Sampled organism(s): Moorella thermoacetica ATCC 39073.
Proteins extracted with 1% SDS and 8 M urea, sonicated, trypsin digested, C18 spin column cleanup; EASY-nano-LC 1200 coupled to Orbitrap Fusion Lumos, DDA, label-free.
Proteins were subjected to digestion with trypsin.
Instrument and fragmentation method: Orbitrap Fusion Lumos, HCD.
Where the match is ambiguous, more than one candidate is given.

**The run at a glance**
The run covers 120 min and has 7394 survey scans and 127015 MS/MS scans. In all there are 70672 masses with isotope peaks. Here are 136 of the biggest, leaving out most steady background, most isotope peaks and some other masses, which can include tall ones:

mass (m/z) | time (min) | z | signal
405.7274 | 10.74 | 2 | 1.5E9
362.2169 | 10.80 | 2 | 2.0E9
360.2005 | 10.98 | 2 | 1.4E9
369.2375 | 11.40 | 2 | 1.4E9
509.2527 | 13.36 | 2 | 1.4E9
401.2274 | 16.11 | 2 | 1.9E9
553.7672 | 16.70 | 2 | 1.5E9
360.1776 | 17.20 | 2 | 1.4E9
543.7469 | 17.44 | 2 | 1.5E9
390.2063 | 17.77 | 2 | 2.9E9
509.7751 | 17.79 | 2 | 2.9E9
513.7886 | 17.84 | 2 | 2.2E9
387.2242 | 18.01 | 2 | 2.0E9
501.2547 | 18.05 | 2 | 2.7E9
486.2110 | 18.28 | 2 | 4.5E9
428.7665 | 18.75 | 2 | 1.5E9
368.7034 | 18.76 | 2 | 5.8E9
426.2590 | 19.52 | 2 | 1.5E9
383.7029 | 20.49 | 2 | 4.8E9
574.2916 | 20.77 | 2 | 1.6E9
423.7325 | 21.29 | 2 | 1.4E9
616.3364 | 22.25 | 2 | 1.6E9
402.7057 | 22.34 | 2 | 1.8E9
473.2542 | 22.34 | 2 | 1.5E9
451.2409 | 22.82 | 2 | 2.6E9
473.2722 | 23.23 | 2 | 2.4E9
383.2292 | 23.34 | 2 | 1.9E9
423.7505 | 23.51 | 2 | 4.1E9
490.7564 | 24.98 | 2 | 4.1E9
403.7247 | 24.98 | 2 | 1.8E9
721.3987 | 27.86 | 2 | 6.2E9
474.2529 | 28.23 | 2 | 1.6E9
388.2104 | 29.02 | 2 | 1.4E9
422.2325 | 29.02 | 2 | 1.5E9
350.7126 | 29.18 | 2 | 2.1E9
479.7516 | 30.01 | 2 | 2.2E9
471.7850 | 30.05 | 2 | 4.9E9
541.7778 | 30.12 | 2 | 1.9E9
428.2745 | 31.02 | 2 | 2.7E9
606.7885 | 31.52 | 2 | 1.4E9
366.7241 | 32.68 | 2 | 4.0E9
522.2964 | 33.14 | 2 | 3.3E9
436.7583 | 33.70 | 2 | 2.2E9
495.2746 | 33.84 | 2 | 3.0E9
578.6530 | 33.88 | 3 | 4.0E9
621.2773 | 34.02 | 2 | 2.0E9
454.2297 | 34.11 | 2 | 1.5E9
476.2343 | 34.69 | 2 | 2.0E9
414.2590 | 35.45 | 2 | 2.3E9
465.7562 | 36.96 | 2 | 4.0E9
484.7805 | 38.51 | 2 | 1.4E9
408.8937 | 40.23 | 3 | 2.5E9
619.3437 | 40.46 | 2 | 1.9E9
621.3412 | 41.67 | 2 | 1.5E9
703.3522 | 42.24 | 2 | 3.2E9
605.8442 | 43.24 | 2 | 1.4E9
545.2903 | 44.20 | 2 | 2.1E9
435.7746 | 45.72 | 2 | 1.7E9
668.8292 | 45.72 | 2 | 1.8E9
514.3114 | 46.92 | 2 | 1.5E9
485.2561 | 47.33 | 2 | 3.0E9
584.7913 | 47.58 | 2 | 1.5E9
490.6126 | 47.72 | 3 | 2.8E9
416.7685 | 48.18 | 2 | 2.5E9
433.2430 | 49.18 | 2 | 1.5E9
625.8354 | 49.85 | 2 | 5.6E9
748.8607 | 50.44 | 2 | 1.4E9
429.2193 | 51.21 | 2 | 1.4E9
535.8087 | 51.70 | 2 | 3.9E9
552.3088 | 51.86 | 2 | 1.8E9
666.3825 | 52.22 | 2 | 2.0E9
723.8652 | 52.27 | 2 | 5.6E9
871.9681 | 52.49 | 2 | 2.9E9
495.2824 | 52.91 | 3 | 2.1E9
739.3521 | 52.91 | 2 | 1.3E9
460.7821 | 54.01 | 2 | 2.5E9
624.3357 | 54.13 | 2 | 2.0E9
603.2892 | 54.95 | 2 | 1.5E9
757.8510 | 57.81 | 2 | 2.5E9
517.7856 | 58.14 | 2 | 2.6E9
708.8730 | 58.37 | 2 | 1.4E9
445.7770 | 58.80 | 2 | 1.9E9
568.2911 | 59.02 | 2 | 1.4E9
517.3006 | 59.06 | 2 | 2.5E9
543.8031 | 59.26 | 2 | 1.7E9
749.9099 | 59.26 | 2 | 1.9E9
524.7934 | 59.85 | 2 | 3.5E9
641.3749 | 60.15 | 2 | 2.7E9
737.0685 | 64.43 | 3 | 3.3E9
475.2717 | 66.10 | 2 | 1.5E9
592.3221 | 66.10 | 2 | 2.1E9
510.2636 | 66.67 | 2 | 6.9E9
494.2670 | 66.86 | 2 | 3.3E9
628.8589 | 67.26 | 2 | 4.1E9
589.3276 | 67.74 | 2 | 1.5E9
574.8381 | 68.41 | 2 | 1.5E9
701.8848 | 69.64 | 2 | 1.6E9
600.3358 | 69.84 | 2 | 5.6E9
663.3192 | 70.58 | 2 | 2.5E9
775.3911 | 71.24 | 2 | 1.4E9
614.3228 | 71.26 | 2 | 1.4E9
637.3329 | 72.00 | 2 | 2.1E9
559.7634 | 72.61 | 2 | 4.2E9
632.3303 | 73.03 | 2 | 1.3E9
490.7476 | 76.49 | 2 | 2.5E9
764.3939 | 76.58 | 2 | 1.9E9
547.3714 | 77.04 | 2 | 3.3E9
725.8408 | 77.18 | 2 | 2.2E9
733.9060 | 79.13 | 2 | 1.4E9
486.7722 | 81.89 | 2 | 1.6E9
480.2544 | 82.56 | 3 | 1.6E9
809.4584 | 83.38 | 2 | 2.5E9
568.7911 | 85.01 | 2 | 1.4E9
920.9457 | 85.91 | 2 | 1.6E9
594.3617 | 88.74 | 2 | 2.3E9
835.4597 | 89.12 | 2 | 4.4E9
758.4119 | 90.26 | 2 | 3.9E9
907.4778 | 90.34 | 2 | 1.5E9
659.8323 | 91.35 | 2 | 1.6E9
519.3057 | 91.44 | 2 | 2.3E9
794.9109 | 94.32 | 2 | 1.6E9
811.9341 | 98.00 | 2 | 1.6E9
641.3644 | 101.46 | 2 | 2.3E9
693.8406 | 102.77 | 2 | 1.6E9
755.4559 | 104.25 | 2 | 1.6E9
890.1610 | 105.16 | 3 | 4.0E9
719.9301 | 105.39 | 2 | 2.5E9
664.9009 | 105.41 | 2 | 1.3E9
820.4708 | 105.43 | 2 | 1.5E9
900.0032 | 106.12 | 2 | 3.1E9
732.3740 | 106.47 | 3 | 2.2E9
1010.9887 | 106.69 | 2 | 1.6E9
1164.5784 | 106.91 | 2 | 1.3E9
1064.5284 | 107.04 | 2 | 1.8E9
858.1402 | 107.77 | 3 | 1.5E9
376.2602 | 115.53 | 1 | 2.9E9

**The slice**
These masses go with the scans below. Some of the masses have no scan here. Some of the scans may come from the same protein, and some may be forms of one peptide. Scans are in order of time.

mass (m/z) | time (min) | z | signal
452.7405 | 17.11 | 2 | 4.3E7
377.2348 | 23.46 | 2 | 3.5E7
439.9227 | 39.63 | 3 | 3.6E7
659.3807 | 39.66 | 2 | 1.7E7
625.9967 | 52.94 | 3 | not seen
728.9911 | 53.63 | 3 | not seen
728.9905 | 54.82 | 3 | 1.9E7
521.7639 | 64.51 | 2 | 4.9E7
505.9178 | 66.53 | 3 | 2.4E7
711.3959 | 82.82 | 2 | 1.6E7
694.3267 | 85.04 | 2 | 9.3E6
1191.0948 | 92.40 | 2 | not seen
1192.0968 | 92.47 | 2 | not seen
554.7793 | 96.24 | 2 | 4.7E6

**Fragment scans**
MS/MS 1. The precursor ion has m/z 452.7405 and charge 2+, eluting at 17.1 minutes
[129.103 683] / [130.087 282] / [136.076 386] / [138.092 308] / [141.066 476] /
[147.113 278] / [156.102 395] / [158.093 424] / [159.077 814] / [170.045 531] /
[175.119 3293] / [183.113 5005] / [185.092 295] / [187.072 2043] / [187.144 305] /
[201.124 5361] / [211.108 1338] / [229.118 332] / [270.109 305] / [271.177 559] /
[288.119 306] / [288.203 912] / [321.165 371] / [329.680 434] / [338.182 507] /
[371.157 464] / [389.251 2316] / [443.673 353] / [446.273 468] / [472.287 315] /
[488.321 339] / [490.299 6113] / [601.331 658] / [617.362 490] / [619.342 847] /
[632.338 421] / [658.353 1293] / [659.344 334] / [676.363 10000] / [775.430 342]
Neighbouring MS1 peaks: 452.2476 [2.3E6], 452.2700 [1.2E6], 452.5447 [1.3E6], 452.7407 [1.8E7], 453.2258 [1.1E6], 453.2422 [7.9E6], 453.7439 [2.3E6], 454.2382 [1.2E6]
Possible peptides:
#1 EVGETTIR (prob. 99%)
From: Iron-only hydrogenase maturation protein HydG (Moth_1734, Q2RHQ4)
Peaks accounted for:
175.12	y1 +R
288.20	y2 +I
389.25	y3 +T
490.30	y4 +T
619.34	y5 +E
676.36	y6 +G
775.43	y7 +V
229.12	b2 +EV
158.09	y1-NH3
271.18	y2-NH3
472.29	y4-H2O
601.33	y5-H2O
658.35	y6-H2O
329.68	y6-H2O++
211.11	b2-H2O
201.12	a2
159.08	internal GE-CO
187.07	internal GE
270.11	internal GET-H2O
288.12	internal GET

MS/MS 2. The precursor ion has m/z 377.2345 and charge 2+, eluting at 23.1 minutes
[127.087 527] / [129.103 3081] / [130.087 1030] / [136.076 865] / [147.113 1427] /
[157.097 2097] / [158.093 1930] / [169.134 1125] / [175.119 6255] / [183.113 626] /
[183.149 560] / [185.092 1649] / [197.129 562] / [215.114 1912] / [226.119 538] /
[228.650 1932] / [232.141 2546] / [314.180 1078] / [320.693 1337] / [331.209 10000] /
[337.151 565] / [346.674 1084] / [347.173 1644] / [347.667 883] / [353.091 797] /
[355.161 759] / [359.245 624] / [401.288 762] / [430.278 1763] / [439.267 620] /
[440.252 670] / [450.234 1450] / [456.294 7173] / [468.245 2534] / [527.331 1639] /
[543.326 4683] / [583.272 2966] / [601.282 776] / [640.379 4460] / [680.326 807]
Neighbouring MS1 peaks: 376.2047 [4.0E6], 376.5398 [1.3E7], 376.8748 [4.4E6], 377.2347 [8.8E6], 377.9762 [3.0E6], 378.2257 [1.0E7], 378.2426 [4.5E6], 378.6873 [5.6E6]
Possible peptides:
#1 IPSPAIR (prob. 99%)
From: Iron-only hydrogenase maturation protein HydG (Moth_1734, Q2RHQ4)
Peaks accounted for:
175.12	y1 +R
359.25	y3 +AI
456.29	y4 +P
228.65	y4++
543.33	y5 +S
640.38	y6 +P
320.69	y6++
158.09	y1-NH3
439.27	y4-NH3
183.15	a2

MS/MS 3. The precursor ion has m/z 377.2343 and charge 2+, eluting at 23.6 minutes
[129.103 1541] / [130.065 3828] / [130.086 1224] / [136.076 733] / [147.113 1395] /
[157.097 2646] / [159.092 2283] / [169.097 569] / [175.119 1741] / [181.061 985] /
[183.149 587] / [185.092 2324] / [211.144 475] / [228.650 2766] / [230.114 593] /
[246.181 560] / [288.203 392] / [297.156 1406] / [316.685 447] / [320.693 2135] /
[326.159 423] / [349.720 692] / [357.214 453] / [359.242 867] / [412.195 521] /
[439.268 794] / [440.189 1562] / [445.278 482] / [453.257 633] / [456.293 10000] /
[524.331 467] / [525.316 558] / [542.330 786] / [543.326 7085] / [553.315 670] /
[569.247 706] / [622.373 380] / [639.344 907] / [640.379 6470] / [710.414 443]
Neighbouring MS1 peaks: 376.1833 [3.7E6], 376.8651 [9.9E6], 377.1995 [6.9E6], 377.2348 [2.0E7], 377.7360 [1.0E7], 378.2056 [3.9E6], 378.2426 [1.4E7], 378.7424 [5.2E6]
Same precursor as scan 2 and at about the same time. Shared peaks include that scan's y1, y3, y4, y4++, y5, y6 and y6++.
Possible peptides:
#1 IPSPAIR (prob. 99%)
From: Iron-only hydrogenase maturation protein HydG (Moth_1734, Q2RHQ4)
Peaks accounted for:
175.12	y1 +R
288.20	y2 +I
359.24	y3 +A
456.29	y4 +P
228.65	y4++
543.33	y5 +S
640.38	y6 +P
320.69	y6++
211.14	b2 +IP
439.27	y4-NH3
525.32	y5-H2O
622.37	y6-H2O
183.15	a2
157.10	internal PS-CO
169.10	internal PA
185.09	internal PS

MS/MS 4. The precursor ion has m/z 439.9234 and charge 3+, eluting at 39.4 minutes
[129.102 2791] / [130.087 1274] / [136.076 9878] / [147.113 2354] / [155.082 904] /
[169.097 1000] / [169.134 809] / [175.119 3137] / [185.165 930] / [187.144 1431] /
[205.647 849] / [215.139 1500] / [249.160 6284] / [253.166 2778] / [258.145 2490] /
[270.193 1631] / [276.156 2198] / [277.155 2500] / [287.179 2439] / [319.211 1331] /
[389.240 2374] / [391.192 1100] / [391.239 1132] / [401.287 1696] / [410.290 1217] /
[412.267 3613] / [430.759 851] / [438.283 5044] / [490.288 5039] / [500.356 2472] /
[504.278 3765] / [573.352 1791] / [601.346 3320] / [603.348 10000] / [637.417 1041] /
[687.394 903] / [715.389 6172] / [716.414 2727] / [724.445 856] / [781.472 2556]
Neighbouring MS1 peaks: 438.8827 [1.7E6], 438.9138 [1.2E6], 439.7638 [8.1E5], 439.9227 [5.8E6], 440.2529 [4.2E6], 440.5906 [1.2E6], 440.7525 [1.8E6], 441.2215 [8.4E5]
Possible peptides:
#1 LRPAYNITLEK (prob. 99%)
From: Iron-only hydrogenase maturation protein HydG (Moth_1734, Q2RHQ4)
Peaks accounted for:
147.11	y1 +K
276.16	y2 +E
389.24	y3 +L
490.29	y4 +T
270.19	b2 +LR
438.28	b4 +PA
601.35	b5 +Y
715.39	b6 +N
129.10	y1-H2O
130.09	y1-NH3
258.15	y2-H2O
253.17	b2-NH3
175.12	b3-H2O++
410.29	a4
573.35	a5
687.39	a6
169.10	internal PA
187.14	internal IT-CO
215.14	internal IT
136.08	imm(Y)

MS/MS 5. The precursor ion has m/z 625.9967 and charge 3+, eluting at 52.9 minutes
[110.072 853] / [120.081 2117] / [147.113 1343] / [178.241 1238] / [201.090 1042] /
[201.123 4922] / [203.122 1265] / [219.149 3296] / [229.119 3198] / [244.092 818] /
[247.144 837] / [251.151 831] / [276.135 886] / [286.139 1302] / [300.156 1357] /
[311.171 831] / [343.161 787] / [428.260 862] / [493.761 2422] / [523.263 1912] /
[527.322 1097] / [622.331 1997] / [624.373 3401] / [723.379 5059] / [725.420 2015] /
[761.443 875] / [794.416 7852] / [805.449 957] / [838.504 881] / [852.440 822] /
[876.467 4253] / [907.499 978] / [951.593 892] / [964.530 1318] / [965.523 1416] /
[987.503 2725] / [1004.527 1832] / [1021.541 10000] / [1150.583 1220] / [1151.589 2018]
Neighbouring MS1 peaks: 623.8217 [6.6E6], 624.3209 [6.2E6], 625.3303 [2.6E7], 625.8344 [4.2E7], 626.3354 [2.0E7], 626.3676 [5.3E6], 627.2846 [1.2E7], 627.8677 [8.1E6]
Possible peptides:
#1 HLEETFGVGPHTISVPR (prob. 45%)
From: Iron-only hydrogenase maturation protein HydG (Moth_1734, Q2RHQ4), if the peptide is right
Peaks accounted for:
251.15	b2 +HL
110.07	imm(H)
120.08	imm(F)
Probably co-isolated: VEGGLATVNFSR [z=2] - b2 229.12, b3 286.14, b4 343.16, y4 523.26, y5 622.33, y6 723.38, y7 794.42, y8 907.50, y10 1021.54, y11 1150.58

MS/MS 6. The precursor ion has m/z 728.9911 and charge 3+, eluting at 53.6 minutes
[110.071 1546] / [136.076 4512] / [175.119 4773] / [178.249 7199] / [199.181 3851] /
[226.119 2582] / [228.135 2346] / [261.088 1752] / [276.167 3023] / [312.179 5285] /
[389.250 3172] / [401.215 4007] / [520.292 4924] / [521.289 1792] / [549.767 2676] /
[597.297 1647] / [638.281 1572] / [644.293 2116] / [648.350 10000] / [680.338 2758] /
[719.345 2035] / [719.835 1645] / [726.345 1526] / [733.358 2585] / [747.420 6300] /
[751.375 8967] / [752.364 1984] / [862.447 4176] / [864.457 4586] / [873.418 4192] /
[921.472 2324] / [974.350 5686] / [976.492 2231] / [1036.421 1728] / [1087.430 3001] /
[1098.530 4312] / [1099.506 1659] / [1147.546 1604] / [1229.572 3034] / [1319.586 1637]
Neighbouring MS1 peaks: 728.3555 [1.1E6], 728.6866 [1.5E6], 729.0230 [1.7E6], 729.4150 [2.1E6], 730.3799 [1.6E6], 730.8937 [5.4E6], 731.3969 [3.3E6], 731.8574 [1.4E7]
Possible peptides:
#1 HYADQEDDIPQFEIGDHR (prob. 90%)
From: Iron-only hydrogenase maturation protein HydG (Moth_1734, Q2RHQ4)
Peaks accounted for:
175.12	y1 +R
312.18	y2 +H
726.35	y6
873.42	y7 +F
1098.53	y9 +PQ
549.77	y9++
974.35	b8
1087.43	b9 +I
597.30	y10-H2O++
110.07	imm(H)
136.08	imm(Y)

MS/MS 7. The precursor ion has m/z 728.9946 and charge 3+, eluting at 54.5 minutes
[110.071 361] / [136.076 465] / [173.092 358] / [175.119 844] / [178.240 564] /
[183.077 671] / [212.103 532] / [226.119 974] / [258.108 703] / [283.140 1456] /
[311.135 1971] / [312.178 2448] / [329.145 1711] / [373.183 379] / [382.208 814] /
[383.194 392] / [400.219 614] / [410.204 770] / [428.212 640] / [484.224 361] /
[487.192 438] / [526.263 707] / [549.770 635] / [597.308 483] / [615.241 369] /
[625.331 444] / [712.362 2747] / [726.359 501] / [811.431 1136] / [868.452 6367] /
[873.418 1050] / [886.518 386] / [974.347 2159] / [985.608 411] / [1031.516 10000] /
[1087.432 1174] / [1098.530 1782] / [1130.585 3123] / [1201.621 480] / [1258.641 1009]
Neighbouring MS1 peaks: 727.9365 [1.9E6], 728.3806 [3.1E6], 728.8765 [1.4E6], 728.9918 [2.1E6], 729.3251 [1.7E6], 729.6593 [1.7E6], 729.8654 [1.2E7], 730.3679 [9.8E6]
The same precursor as scan 6. Shared peaks include scan 6's b8, b9, y1, y2, y6, y7, y9 and y9++.
Possible peptides:
#1 HYADQEDDIPQFEIGDHR (prob. 99%)
From: Iron-only hydrogenase maturation protein HydG (Moth_1734, Q2RHQ4)
Peaks accounted for:
175.12	y1 +R
312.18	y2 +H
484.22	y4 +GD
597.31	y5 +I
726.36	y6 +E
873.42	y7 +F
1098.53	y9 +PQ
549.77	y9++
487.19	b4
974.35	b8
1087.43	b9 +I
428.21	y7-H2O++
373.18	internal PQF
110.07	imm(H)
136.08	imm(Y)
Probably co-isolated: EAGAVYGVSVTYSR [z=2] - b3 258.11, b4 329.15, y4 526.26, y5 625.33, y6 712.36, y7 811.43, y8 868.45, y9 1031.52, y10 1130.59, y11 1201.62, y12 1258.64

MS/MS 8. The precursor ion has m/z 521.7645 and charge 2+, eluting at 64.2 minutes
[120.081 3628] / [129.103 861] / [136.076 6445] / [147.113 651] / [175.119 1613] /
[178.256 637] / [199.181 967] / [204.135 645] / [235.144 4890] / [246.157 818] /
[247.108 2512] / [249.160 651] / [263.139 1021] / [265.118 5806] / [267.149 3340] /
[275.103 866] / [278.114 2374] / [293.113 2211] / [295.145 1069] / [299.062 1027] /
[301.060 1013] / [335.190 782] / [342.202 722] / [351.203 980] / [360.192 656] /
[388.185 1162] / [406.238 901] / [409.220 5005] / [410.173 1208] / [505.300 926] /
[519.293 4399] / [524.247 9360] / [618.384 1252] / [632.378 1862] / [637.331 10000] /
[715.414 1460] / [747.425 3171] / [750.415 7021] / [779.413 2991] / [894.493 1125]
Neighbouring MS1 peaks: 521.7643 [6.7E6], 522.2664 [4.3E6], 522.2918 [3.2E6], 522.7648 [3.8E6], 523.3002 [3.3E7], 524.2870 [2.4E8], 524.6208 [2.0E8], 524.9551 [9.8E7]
Possible peptides:
#1 EYLLDYAR (prob. 99%)
From: Iron-only hydrogenase maturation protein HydG (Moth_1734, Q2RHQ4)
Peaks accounted for:
175.12	y1 +R
246.16	y2 +A
409.22	y3 +Y
524.25	y4 +D
637.33	y5 +L
750.42	y6 +L
293.11	b2 +EY
275.10	b2-H2O
388.19	b3-H2O
265.12	a2
342.20	internal LLD
136.08	imm(Y)

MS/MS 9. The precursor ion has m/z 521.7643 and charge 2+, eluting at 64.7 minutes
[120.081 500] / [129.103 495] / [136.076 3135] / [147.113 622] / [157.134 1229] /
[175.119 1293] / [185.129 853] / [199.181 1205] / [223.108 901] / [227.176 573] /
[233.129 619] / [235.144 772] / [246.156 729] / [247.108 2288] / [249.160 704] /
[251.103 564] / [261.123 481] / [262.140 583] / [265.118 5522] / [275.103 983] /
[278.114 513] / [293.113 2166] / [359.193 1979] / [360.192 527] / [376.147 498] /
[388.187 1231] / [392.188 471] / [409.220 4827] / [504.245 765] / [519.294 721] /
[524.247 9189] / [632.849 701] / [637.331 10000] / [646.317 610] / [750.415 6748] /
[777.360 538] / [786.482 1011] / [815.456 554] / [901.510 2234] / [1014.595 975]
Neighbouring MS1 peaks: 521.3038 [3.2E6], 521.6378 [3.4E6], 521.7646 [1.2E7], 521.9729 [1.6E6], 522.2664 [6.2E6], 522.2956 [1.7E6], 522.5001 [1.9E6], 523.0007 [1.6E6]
Same precursor as scan 8 and at about the same time. Shared peaks include scan 8's b2, y1, y2, y3, y4, y5 and y6.
Possible peptides:
#1 EYLLDYAR (prob. 99%)
From: Iron-only hydrogenase maturation protein HydG (Moth_1734, Q2RHQ4)
Peaks accounted for:
175.12	y1 +R
246.16	y2 +A
409.22	y3 +Y
524.25	y4 +D
637.33	y5 +L
750.42	y6 +L
293.11	b2 +EY
275.10	b2-H2O
388.19	b3-H2O
265.12	a2
199.18	internal LL-CO
227.18	internal LL
136.08	imm(Y)

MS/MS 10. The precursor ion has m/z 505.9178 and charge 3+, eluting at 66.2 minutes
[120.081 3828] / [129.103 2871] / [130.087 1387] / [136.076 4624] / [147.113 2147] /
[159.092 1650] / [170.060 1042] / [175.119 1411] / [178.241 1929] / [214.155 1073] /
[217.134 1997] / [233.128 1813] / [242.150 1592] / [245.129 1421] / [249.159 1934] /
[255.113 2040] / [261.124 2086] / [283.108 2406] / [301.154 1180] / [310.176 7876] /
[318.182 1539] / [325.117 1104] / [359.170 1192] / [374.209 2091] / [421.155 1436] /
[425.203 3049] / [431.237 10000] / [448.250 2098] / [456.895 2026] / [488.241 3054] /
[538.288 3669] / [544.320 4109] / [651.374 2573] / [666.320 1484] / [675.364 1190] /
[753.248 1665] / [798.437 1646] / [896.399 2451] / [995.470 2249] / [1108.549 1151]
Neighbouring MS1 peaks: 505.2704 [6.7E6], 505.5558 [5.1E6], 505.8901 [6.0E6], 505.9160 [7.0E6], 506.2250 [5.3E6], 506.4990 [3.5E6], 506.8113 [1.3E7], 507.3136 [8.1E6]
Possible peptides:
#1 FPYLVDDEDFKK (prob. 90%)
From: Iron-only hydrogenase maturation protein HydG (Moth_1734, Q2RHQ4)
Peaks accounted for:
147.11	y1 +K
896.40	y7
995.47	y8 +V
1108.55	y9 +L
456.90	y11+++ +PY
245.13	b2 +FP
129.10	y1-H2O
130.09	y1-NH3
217.13	a2
374.21	internal PYL
120.08	imm(F)
136.08	imm(Y)
Probably co-isolated: NPFILDYK [z=2] - y2 310.18, b3 359.17, y3 425.20, y4 538.29, y5 651.37, y6 798.44

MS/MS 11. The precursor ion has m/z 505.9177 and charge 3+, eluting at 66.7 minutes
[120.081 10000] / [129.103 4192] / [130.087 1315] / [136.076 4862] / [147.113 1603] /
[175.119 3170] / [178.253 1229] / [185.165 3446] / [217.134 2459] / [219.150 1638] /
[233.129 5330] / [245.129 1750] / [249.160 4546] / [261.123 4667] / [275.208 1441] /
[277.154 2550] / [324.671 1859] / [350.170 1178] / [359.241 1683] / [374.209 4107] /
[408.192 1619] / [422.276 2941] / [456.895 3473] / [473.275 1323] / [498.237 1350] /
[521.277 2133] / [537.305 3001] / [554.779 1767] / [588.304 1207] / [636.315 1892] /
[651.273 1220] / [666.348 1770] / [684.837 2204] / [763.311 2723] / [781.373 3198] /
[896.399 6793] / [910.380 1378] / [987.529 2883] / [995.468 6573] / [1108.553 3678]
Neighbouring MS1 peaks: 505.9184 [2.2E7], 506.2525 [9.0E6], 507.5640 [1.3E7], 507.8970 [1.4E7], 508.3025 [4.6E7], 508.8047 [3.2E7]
The same precursor as scan 10 and at about the same time. The peaks in common include scan 10's b2, y1, y7, y8, y9 and y11+++.
Possible peptides:
#1 FPYLVDDEDFKK (prob. 99%)
From: Iron-only hydrogenase maturation protein HydG (Moth_1734, Q2RHQ4)
Peaks accounted for:
147.11	y1 +K
275.21	y2 +K
422.28	y3 +F
537.31	y4 +D
666.35	y5 +E
781.37	y6 +D
896.40	y7 +D
995.47	y8 +V
498.24	y8++
1108.55	y9 +L
554.78	y9++
636.32	y10++ +Y
684.84	y11++ +P
456.90	y11+++
245.13	b2 +FP
408.19	b3 +Y
521.28	b4 +L
129.10	y1-H2O
130.09	y1-NH3
324.67	y5-H2O++
217.13	a2
233.13	internal PY-CO
249.16	internal YL-CO
261.12	internal PY
277.15	internal YL
374.21	internal PYL
473.28	internal PYLV
588.30	internal PYLVD
120.08	imm(F)
136.08	imm(Y)

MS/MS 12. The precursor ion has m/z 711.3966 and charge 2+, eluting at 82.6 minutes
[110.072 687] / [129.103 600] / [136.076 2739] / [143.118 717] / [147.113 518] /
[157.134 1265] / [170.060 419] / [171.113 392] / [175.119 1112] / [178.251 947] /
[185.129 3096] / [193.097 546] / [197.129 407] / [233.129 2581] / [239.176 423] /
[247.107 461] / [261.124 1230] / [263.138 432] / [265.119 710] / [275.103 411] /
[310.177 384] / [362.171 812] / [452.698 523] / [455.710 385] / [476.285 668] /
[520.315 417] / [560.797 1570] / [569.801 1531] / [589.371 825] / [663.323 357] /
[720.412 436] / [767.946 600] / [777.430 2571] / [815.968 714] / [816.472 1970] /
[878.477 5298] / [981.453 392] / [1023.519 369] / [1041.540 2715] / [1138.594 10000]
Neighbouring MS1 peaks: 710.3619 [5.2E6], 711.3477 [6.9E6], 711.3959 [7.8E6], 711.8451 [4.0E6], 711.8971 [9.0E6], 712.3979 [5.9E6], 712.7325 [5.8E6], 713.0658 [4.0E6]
Possible peptides:
#1 LAVPYTGMIISTR (prob. 99%)
From: Iron-only hydrogenase maturation protein HydG (Moth_1734, Q2RHQ4)
Peaks accounted for:
175.12	y1 +R
476.29	y4 +IST
589.37	y5 +I
720.41	y6 +M
777.43	y7 +G
878.48	y8 +T
1041.54	y9 +Y
1138.59	y10 +P
569.80	y10++
185.13	b2 +LA
560.80	y10-H2O++
157.13	a2
143.12	internal AV-CO
171.11	internal AV
197.13	internal VP
233.13	internal PY-CO
247.11	internal YT-H2O
261.12	internal PY
265.12	internal YT
362.17	internal PYT
663.32	internal PYTGMI
136.08	imm(Y)

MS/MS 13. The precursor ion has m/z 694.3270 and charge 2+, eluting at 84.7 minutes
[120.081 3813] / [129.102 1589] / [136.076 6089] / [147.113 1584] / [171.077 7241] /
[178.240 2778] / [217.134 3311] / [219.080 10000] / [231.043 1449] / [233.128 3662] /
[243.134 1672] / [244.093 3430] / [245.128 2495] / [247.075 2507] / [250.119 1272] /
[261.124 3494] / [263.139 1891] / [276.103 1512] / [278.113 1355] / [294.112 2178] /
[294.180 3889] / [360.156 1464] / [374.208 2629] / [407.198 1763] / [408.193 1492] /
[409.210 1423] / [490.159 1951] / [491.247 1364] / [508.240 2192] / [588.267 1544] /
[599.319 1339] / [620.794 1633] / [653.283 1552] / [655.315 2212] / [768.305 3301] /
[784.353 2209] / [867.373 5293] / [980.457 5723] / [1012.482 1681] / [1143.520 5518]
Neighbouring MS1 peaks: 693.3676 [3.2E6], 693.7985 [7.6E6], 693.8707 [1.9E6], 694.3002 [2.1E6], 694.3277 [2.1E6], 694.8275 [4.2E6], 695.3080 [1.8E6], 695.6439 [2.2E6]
Compared with scan 11, the neutral mass is about 128.09 Da lighter. Recurring here: that scan's b2, b3 and y1. Shifted by that mass: scan 11's y3 to 294.18 (y2 here), y4 to 409.21 (y3 here), y6 to 653.28 (y5 here), y7 to 768.31 (y6 here), y8 to 867.37 (y7 here).
Possible peptides:
#1 FPYLVDDEDFK (prob. 99%)
From: Iron-only hydrogenase maturation protein HydG (Moth_1734, Q2RHQ4)
Peaks accounted for:
147.11	y1 +K
294.18	y2 +F
409.21	y3 +D
653.28	y5 +DE
768.31	y6 +D
867.37	y7 +V
980.46	y8 +L
1143.52	y9 +Y
620.79	y10++ +P
245.13	b2 +FP
408.19	b3 +Y
129.10	y1-H2O
217.13	a2
233.13	internal PY-CO
261.12	internal PY
374.21	internal PYL
491.25	internal YLVD
120.08	imm(F)
136.08	imm(Y)

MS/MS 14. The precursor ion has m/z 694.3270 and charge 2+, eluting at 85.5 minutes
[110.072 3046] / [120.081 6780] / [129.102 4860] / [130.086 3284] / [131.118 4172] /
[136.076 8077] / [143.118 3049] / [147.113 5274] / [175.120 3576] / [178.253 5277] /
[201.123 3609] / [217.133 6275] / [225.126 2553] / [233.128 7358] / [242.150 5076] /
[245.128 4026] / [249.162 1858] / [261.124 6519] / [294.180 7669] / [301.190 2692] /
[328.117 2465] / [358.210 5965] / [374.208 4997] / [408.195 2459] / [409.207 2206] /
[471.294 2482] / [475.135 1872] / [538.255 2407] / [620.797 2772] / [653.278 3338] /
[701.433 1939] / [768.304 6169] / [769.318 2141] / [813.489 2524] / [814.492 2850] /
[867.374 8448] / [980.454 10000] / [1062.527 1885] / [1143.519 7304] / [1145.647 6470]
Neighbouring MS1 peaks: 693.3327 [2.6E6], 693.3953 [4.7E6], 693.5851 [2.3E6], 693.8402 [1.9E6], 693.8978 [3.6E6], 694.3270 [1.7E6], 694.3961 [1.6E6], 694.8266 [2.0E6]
Same precursor as scan 13. The peaks in common include that scan's y2, y3, y5, y6, y7, y8, y9 and y10++.
Possible peptides:
#1 FPYLVDDEDFK (prob. 99%)
From: Iron-only hydrogenase maturation protein HydG (Moth_1734, Q2RHQ4)
Peaks accounted for:
147.11	y1 +K
294.18	y2 +F
409.21	y3 +D
538.26	y4 +E
653.28	y5 +D
768.30	y6 +D
867.37	y7 +V
980.45	y8 +L
1143.52	y9 +Y
620.80	y10++ +P
245.13	b2 +FP
408.20	b3 +Y
129.10	y1-H2O
130.09	y1-NH3
217.13	a2
233.13	internal PY-CO
261.12	internal PY
374.21	internal PYL
120.08	imm(F)
136.08	imm(Y)

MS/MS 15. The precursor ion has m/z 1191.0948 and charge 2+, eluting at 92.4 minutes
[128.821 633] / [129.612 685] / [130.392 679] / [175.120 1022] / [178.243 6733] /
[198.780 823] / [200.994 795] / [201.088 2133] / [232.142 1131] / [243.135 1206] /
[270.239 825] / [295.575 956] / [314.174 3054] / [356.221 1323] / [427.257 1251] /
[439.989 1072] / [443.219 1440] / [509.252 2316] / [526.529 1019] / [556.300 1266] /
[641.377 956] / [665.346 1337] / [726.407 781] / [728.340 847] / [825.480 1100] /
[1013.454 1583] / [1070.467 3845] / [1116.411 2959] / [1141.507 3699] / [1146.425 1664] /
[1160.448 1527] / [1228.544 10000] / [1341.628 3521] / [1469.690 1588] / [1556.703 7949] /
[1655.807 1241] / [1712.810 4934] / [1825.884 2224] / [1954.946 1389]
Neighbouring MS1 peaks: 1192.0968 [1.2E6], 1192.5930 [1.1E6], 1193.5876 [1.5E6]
Possible peptides:
#1 AELLELGVSQISAGSC(+57.02)TGVGGYGR (prob. 99%)
From: Iron-only hydrogenase maturation protein HydG (Moth_1734, Q2RHQ4)
Peaks accounted for:
175.12	y1 +R
232.14	y2 +G
509.25	y5 +GGY
665.35	y7 +GV
1013.45	y10 +SC(+57.02)T
1070.47	y11 +G
1141.51	y12 +A
1228.54	y13 +S
1341.63	y14 +I
1469.69	y15 +Q
1556.70	y16 +S
1655.81	y17 +V
1712.81	y18 +G
1825.88	y19 +L
1954.95	y20 +E
201.09	b2 +AE
314.17	b3 +L
427.26	b4 +L
556.30	b5 +E
726.41	b7 +LG
825.48	b8 +V
243.14	internal EL
356.22	internal ELL

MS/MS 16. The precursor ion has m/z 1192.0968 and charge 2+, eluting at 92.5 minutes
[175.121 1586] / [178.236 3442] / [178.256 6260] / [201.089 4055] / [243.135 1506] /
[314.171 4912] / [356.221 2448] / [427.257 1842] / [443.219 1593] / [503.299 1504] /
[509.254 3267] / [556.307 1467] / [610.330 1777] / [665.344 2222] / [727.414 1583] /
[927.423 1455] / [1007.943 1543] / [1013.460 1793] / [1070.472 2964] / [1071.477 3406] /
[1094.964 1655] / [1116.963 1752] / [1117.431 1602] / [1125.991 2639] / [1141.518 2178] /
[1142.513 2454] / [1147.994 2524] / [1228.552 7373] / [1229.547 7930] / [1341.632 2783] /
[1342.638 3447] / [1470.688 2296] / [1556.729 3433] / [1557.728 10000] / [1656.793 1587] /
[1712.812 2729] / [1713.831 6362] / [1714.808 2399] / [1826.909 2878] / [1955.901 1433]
Possible peptides:
#1 AELLELGVSQISAGSC(+57.02)TGVGGYGR isolated at M+2 (prob. 50%)
#2 AELLELGVSQ(+0.98)ISAGSC(+57.02)TGVGGYGR isolated at M+1 (prob. 45%)
From: Iron-only hydrogenase maturation protein HydG (Moth_1734, Q2RHQ4)
Peaks accounted for, taking the likeliest candidate:
175.12	y1 +R
509.25	y5
665.34	y7 +GV
1013.46	y10 +SC(+57.02)T
1070.47	y11 +G
1141.52	y12 +A
1228.55	y13 +S
1341.63	y14 +I
1556.73	y16 +SQ
1712.81	y18 +GV
201.09	b2 +AE
314.17	b3 +L
427.26	b4 +L
556.31	b5 +E
356.22	internal ELL
1071.48	y11 iso1
1142.51	y12 iso1
1229.55	y13 iso1
1342.64	y14 iso1
1557.73	y16 iso1

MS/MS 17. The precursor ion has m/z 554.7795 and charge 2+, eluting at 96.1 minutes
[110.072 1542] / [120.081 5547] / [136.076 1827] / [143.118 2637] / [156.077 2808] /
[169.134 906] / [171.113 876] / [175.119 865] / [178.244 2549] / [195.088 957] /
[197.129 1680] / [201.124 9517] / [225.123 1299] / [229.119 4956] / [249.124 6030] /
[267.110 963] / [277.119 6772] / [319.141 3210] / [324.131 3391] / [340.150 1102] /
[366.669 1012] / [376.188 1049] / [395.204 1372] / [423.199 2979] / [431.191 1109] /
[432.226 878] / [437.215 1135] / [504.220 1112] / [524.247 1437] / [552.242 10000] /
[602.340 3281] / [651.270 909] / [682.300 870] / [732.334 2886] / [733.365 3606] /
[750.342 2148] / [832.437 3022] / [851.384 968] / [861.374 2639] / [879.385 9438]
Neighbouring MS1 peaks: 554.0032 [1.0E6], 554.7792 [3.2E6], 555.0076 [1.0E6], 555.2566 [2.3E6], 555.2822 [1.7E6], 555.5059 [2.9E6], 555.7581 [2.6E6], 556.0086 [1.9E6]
Possible peptides:
#1 FEVMGLLYH (prob. 99%)
From: Iron-only hydrogenase maturation protein HydG (Moth_1734, Q2RHQ4)
Peaks accounted for:
156.08	y1 +H
319.14	y2 +Y
432.23	y3 +L
602.34	y5 +GL
733.37	y6 +M
832.44	y7 +V
277.12	b2 +FE
376.19	b3 +V
249.12	a2
110.07	imm(H)
120.08	imm(F)
136.08	imm(Y)

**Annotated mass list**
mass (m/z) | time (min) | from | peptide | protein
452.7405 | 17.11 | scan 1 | EVGETTIR | Iron-only hydrogenase maturation protein HydG (Q2RHQ4)
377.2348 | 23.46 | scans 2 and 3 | IPSPAIR | Iron-only hydrogenase maturation protein HydG (Q2RHQ4)
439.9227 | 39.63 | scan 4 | LRPAYNITLEK | Iron-only hydrogenase maturation protein HydG (Q2RHQ4)
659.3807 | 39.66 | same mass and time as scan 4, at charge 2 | LRPAYNITLEK | Iron-only hydrogenase maturation protein HydG (Q2RHQ4)
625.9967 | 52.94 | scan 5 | HLEETFGVGPHTISVPR (only a guess) | Iron-only hydrogenase maturation protein HydG (Q2RHQ4), if the peptide is right
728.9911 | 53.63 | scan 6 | HYADQEDDIPQFEIGDHR | Iron-only hydrogenase maturation protein HydG (Q2RHQ4)
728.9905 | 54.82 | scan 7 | HYADQEDDIPQFEIGDHR | Iron-only hydrogenase maturation protein HydG (Q2RHQ4)
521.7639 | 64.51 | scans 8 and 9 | EYLLDYAR | Iron-only hydrogenase maturation protein HydG (Q2RHQ4)
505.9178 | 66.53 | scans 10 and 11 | FPYLVDDEDFKK | Iron-only hydrogenase maturation protein HydG (Q2RHQ4)
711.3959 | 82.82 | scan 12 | LAVPYTGMIISTR | Iron-only hydrogenase maturation protein HydG (Q2RHQ4)
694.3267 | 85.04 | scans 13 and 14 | FPYLVDDEDFK | Iron-only hydrogenase maturation protein HydG (Q2RHQ4)
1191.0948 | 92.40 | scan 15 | AELLELGVSQISAGSC(+57.02)TGVGGYGR | Iron-only hydrogenase maturation protein HydG (Q2RHQ4)
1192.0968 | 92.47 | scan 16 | AELLELGVSQISAGSC(+57.02)TGVGGYGR isolated at M+2 (uncertain) | Iron-only hydrogenase maturation protein HydG (Q2RHQ4)
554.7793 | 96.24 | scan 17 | FEVMGLLYH | Iron-only hydrogenase maturation protein HydG (Q2RHQ4)

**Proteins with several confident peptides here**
- Scans 1, 2, 3, 4, 6, 7, 8, 9, 10, 11, 12, 13, 14, 15, 16 and 17: 10 peptides of Iron-only hydrogenase maturation protein HydG (Moth_1734, Q2RHQ4). These scans cover residues 245-253, 273-295, 302-314, 321-362, 417-424, 429-436 and 442-448 of its 467 residues. Scan 5 may belong here too.